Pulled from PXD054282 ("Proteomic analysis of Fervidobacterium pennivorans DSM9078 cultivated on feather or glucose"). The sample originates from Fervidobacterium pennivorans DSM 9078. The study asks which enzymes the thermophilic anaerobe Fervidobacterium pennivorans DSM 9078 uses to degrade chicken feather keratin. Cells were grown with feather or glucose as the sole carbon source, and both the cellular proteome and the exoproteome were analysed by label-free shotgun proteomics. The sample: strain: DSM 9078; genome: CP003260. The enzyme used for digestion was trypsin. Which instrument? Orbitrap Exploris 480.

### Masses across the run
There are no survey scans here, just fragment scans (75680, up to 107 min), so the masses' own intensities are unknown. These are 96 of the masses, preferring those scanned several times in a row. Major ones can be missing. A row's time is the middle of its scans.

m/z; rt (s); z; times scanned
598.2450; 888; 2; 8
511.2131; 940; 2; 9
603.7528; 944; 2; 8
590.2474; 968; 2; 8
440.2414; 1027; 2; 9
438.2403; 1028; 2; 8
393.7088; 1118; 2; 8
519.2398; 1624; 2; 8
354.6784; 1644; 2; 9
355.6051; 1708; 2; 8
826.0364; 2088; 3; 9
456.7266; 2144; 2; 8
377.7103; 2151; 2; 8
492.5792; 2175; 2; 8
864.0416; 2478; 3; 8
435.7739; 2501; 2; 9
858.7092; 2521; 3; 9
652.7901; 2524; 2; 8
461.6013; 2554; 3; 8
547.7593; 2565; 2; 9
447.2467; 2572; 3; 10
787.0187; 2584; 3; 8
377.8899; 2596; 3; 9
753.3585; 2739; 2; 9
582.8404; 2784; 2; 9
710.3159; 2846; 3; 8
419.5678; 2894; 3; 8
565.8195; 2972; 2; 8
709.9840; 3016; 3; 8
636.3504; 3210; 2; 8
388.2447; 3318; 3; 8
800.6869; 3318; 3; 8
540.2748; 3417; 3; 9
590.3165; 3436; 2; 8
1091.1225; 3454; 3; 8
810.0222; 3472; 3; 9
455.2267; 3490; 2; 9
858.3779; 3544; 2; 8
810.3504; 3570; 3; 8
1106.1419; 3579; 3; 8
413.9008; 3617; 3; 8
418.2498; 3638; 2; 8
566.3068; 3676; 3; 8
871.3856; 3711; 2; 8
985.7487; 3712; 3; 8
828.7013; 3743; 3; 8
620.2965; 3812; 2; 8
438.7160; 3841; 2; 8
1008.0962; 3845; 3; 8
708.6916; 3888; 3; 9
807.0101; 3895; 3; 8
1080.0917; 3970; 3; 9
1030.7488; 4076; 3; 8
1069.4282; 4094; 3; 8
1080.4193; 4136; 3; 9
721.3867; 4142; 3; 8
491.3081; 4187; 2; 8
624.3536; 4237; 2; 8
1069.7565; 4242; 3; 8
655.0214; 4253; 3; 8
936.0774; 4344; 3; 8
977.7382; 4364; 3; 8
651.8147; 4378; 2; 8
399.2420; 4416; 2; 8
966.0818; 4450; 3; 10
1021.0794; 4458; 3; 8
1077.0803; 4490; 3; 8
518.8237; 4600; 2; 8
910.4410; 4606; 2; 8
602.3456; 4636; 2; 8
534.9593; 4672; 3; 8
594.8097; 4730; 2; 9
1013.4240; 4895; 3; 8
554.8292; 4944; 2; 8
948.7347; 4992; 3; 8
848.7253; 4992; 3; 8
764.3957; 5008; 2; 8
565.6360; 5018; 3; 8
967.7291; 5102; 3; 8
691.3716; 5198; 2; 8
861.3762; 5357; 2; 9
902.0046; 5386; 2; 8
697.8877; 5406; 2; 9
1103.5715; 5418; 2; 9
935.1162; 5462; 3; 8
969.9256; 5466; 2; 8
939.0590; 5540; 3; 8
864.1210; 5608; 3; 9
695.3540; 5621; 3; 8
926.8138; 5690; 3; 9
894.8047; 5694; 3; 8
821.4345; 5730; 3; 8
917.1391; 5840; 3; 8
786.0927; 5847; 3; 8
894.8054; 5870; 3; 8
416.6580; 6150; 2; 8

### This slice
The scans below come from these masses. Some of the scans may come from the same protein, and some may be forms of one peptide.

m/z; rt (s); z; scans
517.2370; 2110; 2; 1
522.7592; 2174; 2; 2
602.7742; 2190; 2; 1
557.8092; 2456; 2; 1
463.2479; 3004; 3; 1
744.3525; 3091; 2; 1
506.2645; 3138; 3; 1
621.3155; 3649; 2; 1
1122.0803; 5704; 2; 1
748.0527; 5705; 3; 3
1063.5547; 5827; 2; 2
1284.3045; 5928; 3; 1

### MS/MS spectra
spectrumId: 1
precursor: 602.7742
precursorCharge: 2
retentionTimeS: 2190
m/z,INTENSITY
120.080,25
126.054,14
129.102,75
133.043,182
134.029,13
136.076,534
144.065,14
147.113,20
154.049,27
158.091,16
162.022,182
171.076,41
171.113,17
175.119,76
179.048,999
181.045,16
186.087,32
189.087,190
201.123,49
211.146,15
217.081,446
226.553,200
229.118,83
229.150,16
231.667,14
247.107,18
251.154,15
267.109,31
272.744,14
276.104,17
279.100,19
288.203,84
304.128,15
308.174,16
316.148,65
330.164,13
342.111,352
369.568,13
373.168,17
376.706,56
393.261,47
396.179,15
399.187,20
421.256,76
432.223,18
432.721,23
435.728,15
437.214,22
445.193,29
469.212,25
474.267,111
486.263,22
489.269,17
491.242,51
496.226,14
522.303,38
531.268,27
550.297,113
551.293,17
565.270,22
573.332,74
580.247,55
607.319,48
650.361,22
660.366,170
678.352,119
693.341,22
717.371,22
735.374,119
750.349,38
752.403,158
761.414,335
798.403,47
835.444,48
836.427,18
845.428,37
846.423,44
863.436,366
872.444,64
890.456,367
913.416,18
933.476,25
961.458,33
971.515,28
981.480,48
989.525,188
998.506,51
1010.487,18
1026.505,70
Suggested sequence: LGLHEGAGQYC(cam)
Certainty: 99%
Explained peaks:
133.04: imm(C(cam))
136.08: imm(Y)
171.11: b(2)
179.05: y(1)
186.09: internal GAG
308.17: internal GLH
342.11: y(2)
393.26: a(4)
421.26: b(4)
432.22: b(9)^2
437.21: internal GLHE
522.30: a(5)
550.30: b(5)
607.32: b(6)
650.36: a(7)
678.35: b(7)
717.37: b(8)-H2O
735.37: b(8)
835.44: a(9)
845.43: b(9)-H2O
863.44: b(9)
998.51: a(10)
1026.51: b(10)

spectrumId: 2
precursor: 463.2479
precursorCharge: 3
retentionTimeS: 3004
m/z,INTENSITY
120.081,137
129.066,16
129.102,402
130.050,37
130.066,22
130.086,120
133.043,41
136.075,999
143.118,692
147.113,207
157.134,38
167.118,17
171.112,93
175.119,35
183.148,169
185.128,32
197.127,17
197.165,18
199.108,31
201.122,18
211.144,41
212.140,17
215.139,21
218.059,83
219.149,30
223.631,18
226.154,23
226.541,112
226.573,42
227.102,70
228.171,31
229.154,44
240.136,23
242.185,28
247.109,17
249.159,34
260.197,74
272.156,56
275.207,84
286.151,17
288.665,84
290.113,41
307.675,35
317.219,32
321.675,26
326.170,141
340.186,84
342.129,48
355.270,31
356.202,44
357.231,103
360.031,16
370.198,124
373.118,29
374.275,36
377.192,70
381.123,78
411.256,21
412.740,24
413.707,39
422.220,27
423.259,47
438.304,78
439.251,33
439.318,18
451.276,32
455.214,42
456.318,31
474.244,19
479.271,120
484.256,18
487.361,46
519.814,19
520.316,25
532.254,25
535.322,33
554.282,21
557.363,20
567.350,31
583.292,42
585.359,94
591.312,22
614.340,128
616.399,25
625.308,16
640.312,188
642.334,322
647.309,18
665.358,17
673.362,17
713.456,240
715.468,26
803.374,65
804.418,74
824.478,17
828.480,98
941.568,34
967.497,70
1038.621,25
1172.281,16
Suggested sequence: KLLTEYGC(cam)YIK
Certainty: 99%
Explained peaks:
129.10: y(1)-H2O
130.09: y(1)-NH3
133.04: imm(C(cam))
136.08: imm(Y)
147.11: y(1)
242.19: b(2)
260.20: y(2)
355.27: b(3)
381.12: internal YGC(cam)
423.26: y(3)
438.30: b(4)-H2O
456.32: b(4)
557.36: a(5)
567.35: b(5)-H2O
583.29: y(4)
585.36: b(5)
640.31: y(5)
803.37: y(6)

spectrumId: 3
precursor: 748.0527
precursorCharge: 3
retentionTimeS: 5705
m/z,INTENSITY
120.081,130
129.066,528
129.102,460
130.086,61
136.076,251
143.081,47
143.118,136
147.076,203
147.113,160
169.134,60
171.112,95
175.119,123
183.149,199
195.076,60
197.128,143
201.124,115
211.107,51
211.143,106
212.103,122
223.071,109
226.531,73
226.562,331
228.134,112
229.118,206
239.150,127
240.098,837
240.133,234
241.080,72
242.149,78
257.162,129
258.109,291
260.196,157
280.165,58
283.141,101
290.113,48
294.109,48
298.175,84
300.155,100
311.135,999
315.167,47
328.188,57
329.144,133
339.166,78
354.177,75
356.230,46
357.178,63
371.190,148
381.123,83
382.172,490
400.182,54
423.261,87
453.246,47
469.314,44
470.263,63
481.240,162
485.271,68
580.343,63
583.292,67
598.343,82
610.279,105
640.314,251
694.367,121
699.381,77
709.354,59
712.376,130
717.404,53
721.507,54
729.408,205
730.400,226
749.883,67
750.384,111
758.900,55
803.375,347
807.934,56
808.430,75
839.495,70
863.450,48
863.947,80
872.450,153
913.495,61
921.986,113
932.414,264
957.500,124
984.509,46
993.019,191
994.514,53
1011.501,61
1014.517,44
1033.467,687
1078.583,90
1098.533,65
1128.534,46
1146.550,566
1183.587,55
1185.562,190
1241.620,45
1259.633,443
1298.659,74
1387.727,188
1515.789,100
Compared with scan 2, the neutral mass is about 854.41 Da heavier. Recurring here: that scan's y(1), y(2), y(3), y(4), y(5) and y(6).
Suggested sequence: EQAAVEVQKLLTEYGC(cam)YIK
Certainty: 99%
Explained peaks:
129.10: y(1)-H2O
130.09: y(1)-NH3
136.08: imm(Y)
143.08: internal AA
143.12: internal AV-CO
147.11: y(1)
171.11: internal AV
201.12: internal VE-CO
211.11: internal VE-H2O
228.13: internal VQ
229.12: internal VE
240.10: b(2)-H2O
241.08: b(2)-NH3
242.15: internal AAV
257.16: internal QK
258.11: b(2)
260.20: y(2)
300.16: internal AVE
311.14: b(3)-H2O
328.19: internal VEV
329.14: b(3)
339.17: internal EVQ-H2O
356.23: internal VQK
357.18: internal EVQ
371.19: internal AAVE
381.12: internal YGC(cam)
382.17: b(4)-H2O
400.18: b(4)
423.26: y(3)
469.31: internal VQKL
481.24: b(5)-H2O
485.27: internal EVQK
583.29: y(4)
610.28: b(6)-H2O
640.31: y(5)
694.37: y(11)^2
709.35: b(7)-H2O
749.88: y(12)-NH3^2
750.38: y(12)-NH3^2 13C
803.38: y(6)
807.93: y(13)^2
808.43: y(13)^2 13C
863.45: y(14)-H2O^2
863.95: y(14)-NH3^2
872.45: y(14)^2
921.99: y(15)^2
932.41: y(7)
957.50: y(16)^2
984.51: y(17)-NH3^2
993.02: y(17)^2
1033.47: y(8)
1078.58: b(10)-H2O
1128.53: y(9)-H2O
1146.55: y(9)
1241.62: y(10)-H2O
1259.63: y(10)
1387.73: y(11)
1515.79: y(12)

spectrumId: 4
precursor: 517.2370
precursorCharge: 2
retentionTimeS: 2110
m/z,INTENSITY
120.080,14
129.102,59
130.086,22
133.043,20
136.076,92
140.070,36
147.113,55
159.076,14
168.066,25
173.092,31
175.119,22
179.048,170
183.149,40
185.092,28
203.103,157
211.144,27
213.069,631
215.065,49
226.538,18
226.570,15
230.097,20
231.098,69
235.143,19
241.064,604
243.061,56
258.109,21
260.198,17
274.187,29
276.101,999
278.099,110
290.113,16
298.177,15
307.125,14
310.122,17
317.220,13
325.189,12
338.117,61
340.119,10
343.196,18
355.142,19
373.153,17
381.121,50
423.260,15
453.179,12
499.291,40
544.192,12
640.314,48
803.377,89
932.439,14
Compared with scan 2, the neutral mass is about 354.26 Da lighter. Recurring here: that scan's y(1), y(2), y(3), y(5) and y(6). Shifted by that mass: that scan's b(5) to 231.10 (b(2) here).
Suggested sequence: TEYGC(cam)YIK
Certainty: 85%
Other contenders: none of these [15%]
Explained peaks:
129.10: y(1)-H2O
130.09: y(1)-NH3
133.04: imm(C(cam))
136.08: imm(Y)
147.11: y(1)
203.10: a(2)
231.10: b(2)
260.20: y(2)
423.26: y(3)
640.31: y(5)
803.38: y(6)

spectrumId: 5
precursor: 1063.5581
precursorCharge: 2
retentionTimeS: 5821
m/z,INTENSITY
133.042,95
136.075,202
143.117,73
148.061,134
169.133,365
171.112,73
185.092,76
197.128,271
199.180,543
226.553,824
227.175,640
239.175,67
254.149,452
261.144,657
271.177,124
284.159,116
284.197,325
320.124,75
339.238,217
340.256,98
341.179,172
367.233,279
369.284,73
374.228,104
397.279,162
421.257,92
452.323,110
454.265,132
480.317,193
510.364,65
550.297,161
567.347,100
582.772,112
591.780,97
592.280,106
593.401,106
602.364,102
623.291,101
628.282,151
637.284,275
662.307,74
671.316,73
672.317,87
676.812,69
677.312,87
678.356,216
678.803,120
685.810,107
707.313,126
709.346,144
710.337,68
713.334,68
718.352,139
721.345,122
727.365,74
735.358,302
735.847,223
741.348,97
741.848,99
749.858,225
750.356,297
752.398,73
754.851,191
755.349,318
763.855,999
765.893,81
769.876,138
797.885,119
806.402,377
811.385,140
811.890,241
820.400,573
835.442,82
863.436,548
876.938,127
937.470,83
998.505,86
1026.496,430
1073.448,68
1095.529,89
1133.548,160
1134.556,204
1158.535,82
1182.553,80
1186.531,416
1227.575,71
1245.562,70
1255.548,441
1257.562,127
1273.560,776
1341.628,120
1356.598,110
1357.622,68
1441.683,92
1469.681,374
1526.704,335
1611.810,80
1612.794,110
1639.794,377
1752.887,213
Against scan 1, this peptide measures about 921.57 Da heavier. The peaks in common include that scan's b(2), b(4), b(5), b(7), b(9) and b(10).
Suggested sequence: LGLHEGAGQYC(cam)SPVGLIILE
Certainty: 90%
Explained peaks:
133.04: imm(C(cam))
136.08: imm(Y)
143.12: a(2)
148.06: y(1)
169.13: internal PV-CO
171.11: b(2)
185.09: internal SP
197.13: internal PV
199.18: internal LI-CO
227.18: internal LI
254.15: internal PVG
261.14: y(2)
284.16: internal SPV
284.20: b(3)
340.26: internal LII
341.18: internal SPVG
367.23: internal PVGL
374.23: y(3)
397.28: internal GLII
421.26: b(4)
480.32: internal PVGLI
550.30: b(5)
593.40: internal PVGLII
628.28: b(12)-H2O^2
637.28: b(12)^2
676.81: b(13)-H2O^2
677.31: b(13)-H2O^2 13C
678.36: b(7)
685.81: b(13)^2
754.85: b(15)-H2O^2
755.35: b(15)-NH3^2
763.86: b(15)^2
811.39: b(16)-H2O^2
811.89: b(16)-NH3^2
820.40: b(16)^2
835.44: a(9)
863.44: b(9)
876.94: b(17)^2
998.51: a(10)
1026.50: b(10)
1158.54: a(11)
1186.53: b(11)
1245.56: a(12)
1255.55: b(12)-H2O
1273.56: b(12)
1441.68: a(14)
1469.68: b(14)
1526.70: b(15)
1639.79: b(16)
1752.89: b(17)

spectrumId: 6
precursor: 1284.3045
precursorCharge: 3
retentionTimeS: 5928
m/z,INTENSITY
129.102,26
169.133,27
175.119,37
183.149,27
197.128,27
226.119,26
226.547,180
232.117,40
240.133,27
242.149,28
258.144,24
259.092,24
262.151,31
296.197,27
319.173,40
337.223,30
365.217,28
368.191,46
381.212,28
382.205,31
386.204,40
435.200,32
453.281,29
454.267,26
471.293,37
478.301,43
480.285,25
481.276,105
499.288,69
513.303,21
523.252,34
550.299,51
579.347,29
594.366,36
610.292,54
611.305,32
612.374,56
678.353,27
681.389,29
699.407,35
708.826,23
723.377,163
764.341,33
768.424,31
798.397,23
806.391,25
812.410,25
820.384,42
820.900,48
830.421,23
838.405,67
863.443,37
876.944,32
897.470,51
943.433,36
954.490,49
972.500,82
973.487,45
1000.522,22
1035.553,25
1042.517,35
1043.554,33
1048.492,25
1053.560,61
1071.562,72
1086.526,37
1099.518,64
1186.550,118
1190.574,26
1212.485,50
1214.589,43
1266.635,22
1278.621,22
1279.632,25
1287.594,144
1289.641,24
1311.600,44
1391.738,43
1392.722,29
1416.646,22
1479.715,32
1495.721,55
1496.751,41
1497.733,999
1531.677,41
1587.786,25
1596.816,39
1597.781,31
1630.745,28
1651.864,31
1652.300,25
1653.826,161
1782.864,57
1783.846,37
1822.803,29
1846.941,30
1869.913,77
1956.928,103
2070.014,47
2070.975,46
Relative to scan 5, this peptide measures about 1724.79 Da heavier. Shared peaks include that scan's b(5), b(7), b(9), b(11), b(16)^2 and b(17)^2.
Suggested sequence: LGLHEGAGQYC(cam)SPVGLIILELVDDETKHEELC(cam)QK
Certainty: 90%
Explained peaks:
129.10: y(1)-H2O
258.14: y(2)-NH3
368.19: b(8)^2
435.20: y(3)
550.30: b(5)
678.35: b(7)
708.83: y(11)^2
820.38: b(16)^2
863.44: b(9)
876.94: b(17)^2
943.43: y(7)
1186.55: b(11)
1266.64: b(24)-H2O^2
1278.62: p-NH3^3
1416.65: y(11)
1531.68: y(12)
1587.79: b(29)^2
1630.75: y(13)
1652.30: b(30)^2

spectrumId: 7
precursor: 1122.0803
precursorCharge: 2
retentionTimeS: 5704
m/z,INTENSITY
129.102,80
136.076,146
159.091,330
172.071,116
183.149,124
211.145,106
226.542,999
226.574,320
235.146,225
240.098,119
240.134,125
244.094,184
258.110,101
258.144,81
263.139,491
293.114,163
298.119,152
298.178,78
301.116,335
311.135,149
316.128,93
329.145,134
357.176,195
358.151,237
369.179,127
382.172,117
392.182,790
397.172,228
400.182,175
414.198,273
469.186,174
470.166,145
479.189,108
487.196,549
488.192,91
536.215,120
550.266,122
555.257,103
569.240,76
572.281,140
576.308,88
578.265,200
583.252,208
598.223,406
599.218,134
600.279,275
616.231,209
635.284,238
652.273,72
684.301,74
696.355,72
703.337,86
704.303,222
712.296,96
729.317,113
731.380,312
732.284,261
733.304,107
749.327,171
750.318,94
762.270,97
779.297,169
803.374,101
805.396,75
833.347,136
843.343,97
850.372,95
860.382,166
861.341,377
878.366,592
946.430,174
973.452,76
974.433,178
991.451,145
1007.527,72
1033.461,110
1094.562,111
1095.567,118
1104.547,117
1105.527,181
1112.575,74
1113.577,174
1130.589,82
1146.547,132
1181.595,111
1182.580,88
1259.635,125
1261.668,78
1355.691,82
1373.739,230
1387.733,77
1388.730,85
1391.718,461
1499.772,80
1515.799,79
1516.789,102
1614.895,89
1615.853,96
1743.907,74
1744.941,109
Suggested sequence: EQAAVEVQKLLTEYGC(cam)YIK selected as M+1
Certainty: 90%
Explained peaks:
129.10: y(1)-H2O
136.08: imm(Y)
240.10: b(2)-H2O
258.11: b(2)
311.14: b(3)-H2O
329.15: b(3)
382.17: b(4)-H2O
400.18: b(4)
803.37: y(6)
1033.46: y(8)
1112.58: p-H2O^2
1146.55: y(9)
1259.64: y(10)
1387.73: y(11)
1388.73: y(11) 13C
1515.80: y(12)
1743.91: y(14)

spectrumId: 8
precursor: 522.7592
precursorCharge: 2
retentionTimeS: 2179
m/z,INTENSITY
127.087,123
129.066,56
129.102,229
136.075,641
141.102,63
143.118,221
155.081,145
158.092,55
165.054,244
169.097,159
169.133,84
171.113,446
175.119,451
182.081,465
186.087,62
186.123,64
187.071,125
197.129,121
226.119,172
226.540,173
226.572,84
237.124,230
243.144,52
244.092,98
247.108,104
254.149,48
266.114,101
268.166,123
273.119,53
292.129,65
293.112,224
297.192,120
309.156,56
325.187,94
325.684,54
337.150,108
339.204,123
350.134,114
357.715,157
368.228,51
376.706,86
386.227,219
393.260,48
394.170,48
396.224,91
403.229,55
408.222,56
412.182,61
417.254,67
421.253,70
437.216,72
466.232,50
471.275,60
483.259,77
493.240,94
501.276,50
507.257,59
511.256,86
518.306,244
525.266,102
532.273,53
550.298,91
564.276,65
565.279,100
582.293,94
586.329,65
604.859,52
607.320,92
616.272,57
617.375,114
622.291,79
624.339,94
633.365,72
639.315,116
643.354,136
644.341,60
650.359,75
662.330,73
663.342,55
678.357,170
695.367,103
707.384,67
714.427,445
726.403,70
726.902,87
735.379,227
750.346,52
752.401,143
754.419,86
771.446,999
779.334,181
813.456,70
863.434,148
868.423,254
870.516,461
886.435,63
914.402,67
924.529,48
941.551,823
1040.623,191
Relative to scan 1, the neutral mass is about 160.03 Da lighter. The peaks in common include that scan's b(2), b(4), b(5), b(6), b(7), b(8) and b(9). Shifted by that mass: that scan's y(2) to 182.08 (y(1) here).
Suggested sequence: LGLHEGAGQY
Certainty: 99%
Explained peaks:
136.08: imm(Y)
143.12: a(2)
171.11: b(2)
182.08: y(1)
186.09: internal GAG
292.13: y(2)-H2O
293.11: y(2)-NH3
350.13: y(3)-NH3
393.26: a(4)
421.25: b(4)
437.22: internal GLHE
550.30: b(5)
607.32: b(6)
650.36: a(7)
678.36: b(7)
707.38: a(8)
735.38: b(8)
863.43: b(9)
914.40: y(9)-NH3

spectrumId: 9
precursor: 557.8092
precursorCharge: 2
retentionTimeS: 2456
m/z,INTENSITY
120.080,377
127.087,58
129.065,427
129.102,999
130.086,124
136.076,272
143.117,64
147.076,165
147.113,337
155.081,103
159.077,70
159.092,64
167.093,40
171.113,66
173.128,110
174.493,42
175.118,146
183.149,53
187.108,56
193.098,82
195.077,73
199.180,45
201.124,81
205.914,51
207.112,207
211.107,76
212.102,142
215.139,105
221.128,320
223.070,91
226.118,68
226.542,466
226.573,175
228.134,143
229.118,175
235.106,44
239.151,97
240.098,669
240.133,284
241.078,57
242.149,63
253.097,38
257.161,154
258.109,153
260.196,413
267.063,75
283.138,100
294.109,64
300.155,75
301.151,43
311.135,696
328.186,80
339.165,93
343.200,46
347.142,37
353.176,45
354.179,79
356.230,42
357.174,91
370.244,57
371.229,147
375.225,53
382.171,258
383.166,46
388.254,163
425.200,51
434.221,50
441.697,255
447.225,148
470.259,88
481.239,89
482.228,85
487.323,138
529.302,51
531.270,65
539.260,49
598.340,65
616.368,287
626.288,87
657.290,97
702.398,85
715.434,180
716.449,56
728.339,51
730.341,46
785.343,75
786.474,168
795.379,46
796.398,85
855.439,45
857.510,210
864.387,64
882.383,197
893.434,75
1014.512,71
Relative to scan 3, this peptide measures about 1127.53 Da lighter. The peaks in common include scan 3's b(2). Moved by the same mass: that scan's y(11) to 260.20 (y(2) here), y(12) to 388.25 (y(3) here).
Suggested sequence: EQAAVEVQKL
Certainty: 99%
Explained peaks:
240.10: b(2)-H2O
241.08: b(2)-NH3
242.15: internal AAV
258.11: b(2)
260.20: y(2)
300.16: internal AVE
301.15: a(3)
311.14: b(3)-H2O
328.19: internal VEV
339.17: internal EVQ-H2O
356.23: internal VQK
357.17: internal EVQ
370.24: y(3)-H2O
371.23: y(3)-NH3
382.17: b(4)-H2O
388.25: y(3)
481.24: b(5)-H2O
482.23: b(5)-NH3
487.32: y(4)
616.37: y(5)
715.43: y(6)
786.47: y(7)
857.51: y(8)

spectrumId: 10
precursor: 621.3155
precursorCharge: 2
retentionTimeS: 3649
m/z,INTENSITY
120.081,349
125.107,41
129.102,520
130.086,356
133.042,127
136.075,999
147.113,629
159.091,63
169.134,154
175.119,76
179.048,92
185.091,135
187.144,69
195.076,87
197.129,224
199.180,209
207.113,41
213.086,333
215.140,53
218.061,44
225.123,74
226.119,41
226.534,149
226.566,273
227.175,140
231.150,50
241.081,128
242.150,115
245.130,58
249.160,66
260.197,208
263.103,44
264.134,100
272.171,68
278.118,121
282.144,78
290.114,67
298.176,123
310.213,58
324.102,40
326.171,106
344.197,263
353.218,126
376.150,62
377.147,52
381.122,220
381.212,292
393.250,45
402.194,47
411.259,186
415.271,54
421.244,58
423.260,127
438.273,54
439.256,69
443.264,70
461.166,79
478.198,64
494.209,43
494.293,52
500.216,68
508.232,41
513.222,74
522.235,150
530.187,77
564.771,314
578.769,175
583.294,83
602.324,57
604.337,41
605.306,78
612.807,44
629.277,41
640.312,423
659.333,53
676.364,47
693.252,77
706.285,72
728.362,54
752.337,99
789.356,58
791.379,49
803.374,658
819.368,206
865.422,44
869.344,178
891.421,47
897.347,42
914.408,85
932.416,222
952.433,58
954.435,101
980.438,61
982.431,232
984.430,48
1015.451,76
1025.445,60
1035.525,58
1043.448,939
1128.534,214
Compared with scan 2, the neutral mass is about 146.11 Da lighter. The peaks in common include scan 2's y(1), y(2), y(3), y(4), y(5) and y(6). Shifted by that mass: that scan's b(4) to 310.21 (b(3) here), b(5) to 439.26 (b(4) here).
Suggested sequence: LLT(-h2o)EYGC(cam)YIK
Certainty: 85%
Other contenders: none of these [15%]
Explained peaks:
129.10: y(1)-H2O
130.09: y(1)-NH3
133.04: imm(C(cam))
136.08: imm(Y)
147.11: y(1)
199.18: a(2)
227.18: b(2)
260.20: y(2)
310.21: b(3)
326.17: internal LT(-h2o)E
376.15: internal T(-h2o)EY
381.12: internal YGC(cam)
402.19: y(6)^2
411.26: a(4)
421.24: b(4)-H2O
423.26: y(3)
439.26: b(4)
494.21: internal GC(cam)YI
508.23: y(8)^2
564.77: y(9)^2
583.29: y(4)
602.32: b(5)
612.81: p-NH3^2
640.31: y(5)
659.33: b(6)
791.38: a(7)
803.37: y(6)
819.37: b(7)
914.41: y(7)-H2O
932.42: y(7)
954.44: a(8)
982.43: b(8)
1015.45: y(8)
1128.53: y(9)

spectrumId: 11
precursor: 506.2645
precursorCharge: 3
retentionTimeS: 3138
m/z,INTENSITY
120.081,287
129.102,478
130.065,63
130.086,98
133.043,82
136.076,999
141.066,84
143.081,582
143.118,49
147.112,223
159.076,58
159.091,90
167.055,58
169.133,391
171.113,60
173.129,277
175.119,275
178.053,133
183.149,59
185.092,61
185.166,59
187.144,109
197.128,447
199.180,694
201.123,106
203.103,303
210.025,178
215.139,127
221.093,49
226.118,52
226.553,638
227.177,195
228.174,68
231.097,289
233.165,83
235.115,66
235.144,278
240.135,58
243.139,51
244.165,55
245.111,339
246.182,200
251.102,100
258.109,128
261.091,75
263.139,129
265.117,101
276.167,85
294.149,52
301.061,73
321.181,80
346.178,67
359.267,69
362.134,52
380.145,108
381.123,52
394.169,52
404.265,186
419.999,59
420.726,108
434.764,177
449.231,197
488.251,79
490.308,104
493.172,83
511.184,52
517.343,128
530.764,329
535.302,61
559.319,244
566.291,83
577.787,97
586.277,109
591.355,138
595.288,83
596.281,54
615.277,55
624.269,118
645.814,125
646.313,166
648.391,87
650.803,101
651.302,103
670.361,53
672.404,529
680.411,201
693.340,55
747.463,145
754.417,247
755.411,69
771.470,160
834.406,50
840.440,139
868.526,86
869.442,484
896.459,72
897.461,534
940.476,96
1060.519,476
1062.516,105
Suggested sequence: LLTEYGC(cam)YIKTR
Certainty: 99%
Explained peaks:
133.04: imm(C(cam))
136.08: imm(Y)
175.12: y(1)
199.18: a(2)
227.18: b(2)
276.17: y(2)
381.12: internal YGC(cam)
404.27: y(3)
420.73: y(6)^2
449.23: y(7)^2
517.34: y(4)
530.76: y(8)^2
586.28: y(9)-H2O^2
595.29: y(9)^2
645.81: y(10)^2
646.31: y(10)^2 13C
680.41: y(5)
693.34: y(11)-H2O^2
840.44: y(6)
897.46: y(7)
1060.52: y(8)
Further peaks fit a co-eluting peptide: AADYTMLVK/2 at m/z 506.26, with b(2) 143.08, y(1) 147.11, y(2) 246.18, b(3) 258.11, y(3) 359.27, y(4) 490.31, y(5) 591.36, y(6) 754.42, y(7) 869.44, y(8) 940.48

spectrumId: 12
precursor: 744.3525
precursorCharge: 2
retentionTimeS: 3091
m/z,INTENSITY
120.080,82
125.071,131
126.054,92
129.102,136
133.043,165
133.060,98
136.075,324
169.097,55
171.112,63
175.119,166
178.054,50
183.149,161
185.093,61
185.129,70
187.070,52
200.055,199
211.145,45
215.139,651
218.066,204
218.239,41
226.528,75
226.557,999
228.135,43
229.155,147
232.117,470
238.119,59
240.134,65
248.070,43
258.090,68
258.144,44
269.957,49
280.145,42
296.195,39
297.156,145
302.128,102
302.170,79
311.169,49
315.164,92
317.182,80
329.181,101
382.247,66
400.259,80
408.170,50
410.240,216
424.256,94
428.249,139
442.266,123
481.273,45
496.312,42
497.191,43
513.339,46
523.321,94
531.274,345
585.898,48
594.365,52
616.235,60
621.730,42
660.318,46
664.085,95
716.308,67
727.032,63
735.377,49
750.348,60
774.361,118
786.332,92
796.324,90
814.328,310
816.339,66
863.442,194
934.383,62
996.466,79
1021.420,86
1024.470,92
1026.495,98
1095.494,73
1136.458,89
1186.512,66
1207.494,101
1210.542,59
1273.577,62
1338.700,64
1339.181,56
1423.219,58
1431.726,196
Relative to scan 1, this peptide measures about 283.16 Da heavier. Recurring here: that scan's b(2), b(8), b(9) and b(10).
Suggested sequence: LGLHEGAGQYC(cam)SPV
Certainty: 70%
Other contenders: none of these [30%]
Explained peaks:
133.04: imm(C(cam))
136.08: imm(Y)
171.11: b(2)
215.14: y(2)
302.17: y(3)
735.38: b(8)
863.44: b(9)
1026.50: b(10)
1186.51: b(11)
1273.58: b(12)

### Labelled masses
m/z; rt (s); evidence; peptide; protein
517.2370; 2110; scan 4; TEYGC(cam)YIK; Iron-only hydrogenase system regulator (H9UA84)
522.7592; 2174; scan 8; LGLHEGAGQY; Iron-only hydrogenase system regulator (H9UA84)
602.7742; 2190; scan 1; LGLHEGAGQYC(cam); Iron-only hydrogenase system regulator (H9UA84)
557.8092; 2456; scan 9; EQAAVEVQKL; Iron-only hydrogenase system regulator (H9UA84)
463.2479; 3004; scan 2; KLLTEYGC(cam)YIK; Iron-only hydrogenase system regulator (H9UA84)
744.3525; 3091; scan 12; LGLHEGAGQYC(cam)SPV (uncertain); Iron-only hydrogenase system regulator (H9UA84), if the peptide is right
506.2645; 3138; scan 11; LLTEYGC(cam)YIKTR; Iron-only hydrogenase system regulator (H9UA84)
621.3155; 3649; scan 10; LLT(-h2o)EYGC(cam)YIK; Iron-only hydrogenase system regulator (H9UA84)
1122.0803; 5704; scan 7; EQAAVEVQKLLTEYGC(cam)YIK selected as M+1; Iron-only hydrogenase system regulator (H9UA84)
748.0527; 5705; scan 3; EQAAVEVQKLLTEYGC(cam)YIK; Iron-only hydrogenase system regulator (H9UA84)
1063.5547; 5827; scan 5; LGLHEGAGQYC(cam)SPVGLIILE; Iron-only hydrogenase system regulator (H9UA84)
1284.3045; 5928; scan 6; LGLHEGAGQYC(cam)SPVGLIILELVDDETKHEELC(cam)QK; Iron-only hydrogenase system regulator (H9UA84)

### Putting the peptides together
- Scans 1, 2, 3, 4, 5, 6, 7, 8, 9, 10 and 11: 10 peptides of Iron-only hydrogenase system regulator (Ferpe_0286, H9UA84). These scans cover residues 19-73 of its 89 residues. Scan 12 may belong here too.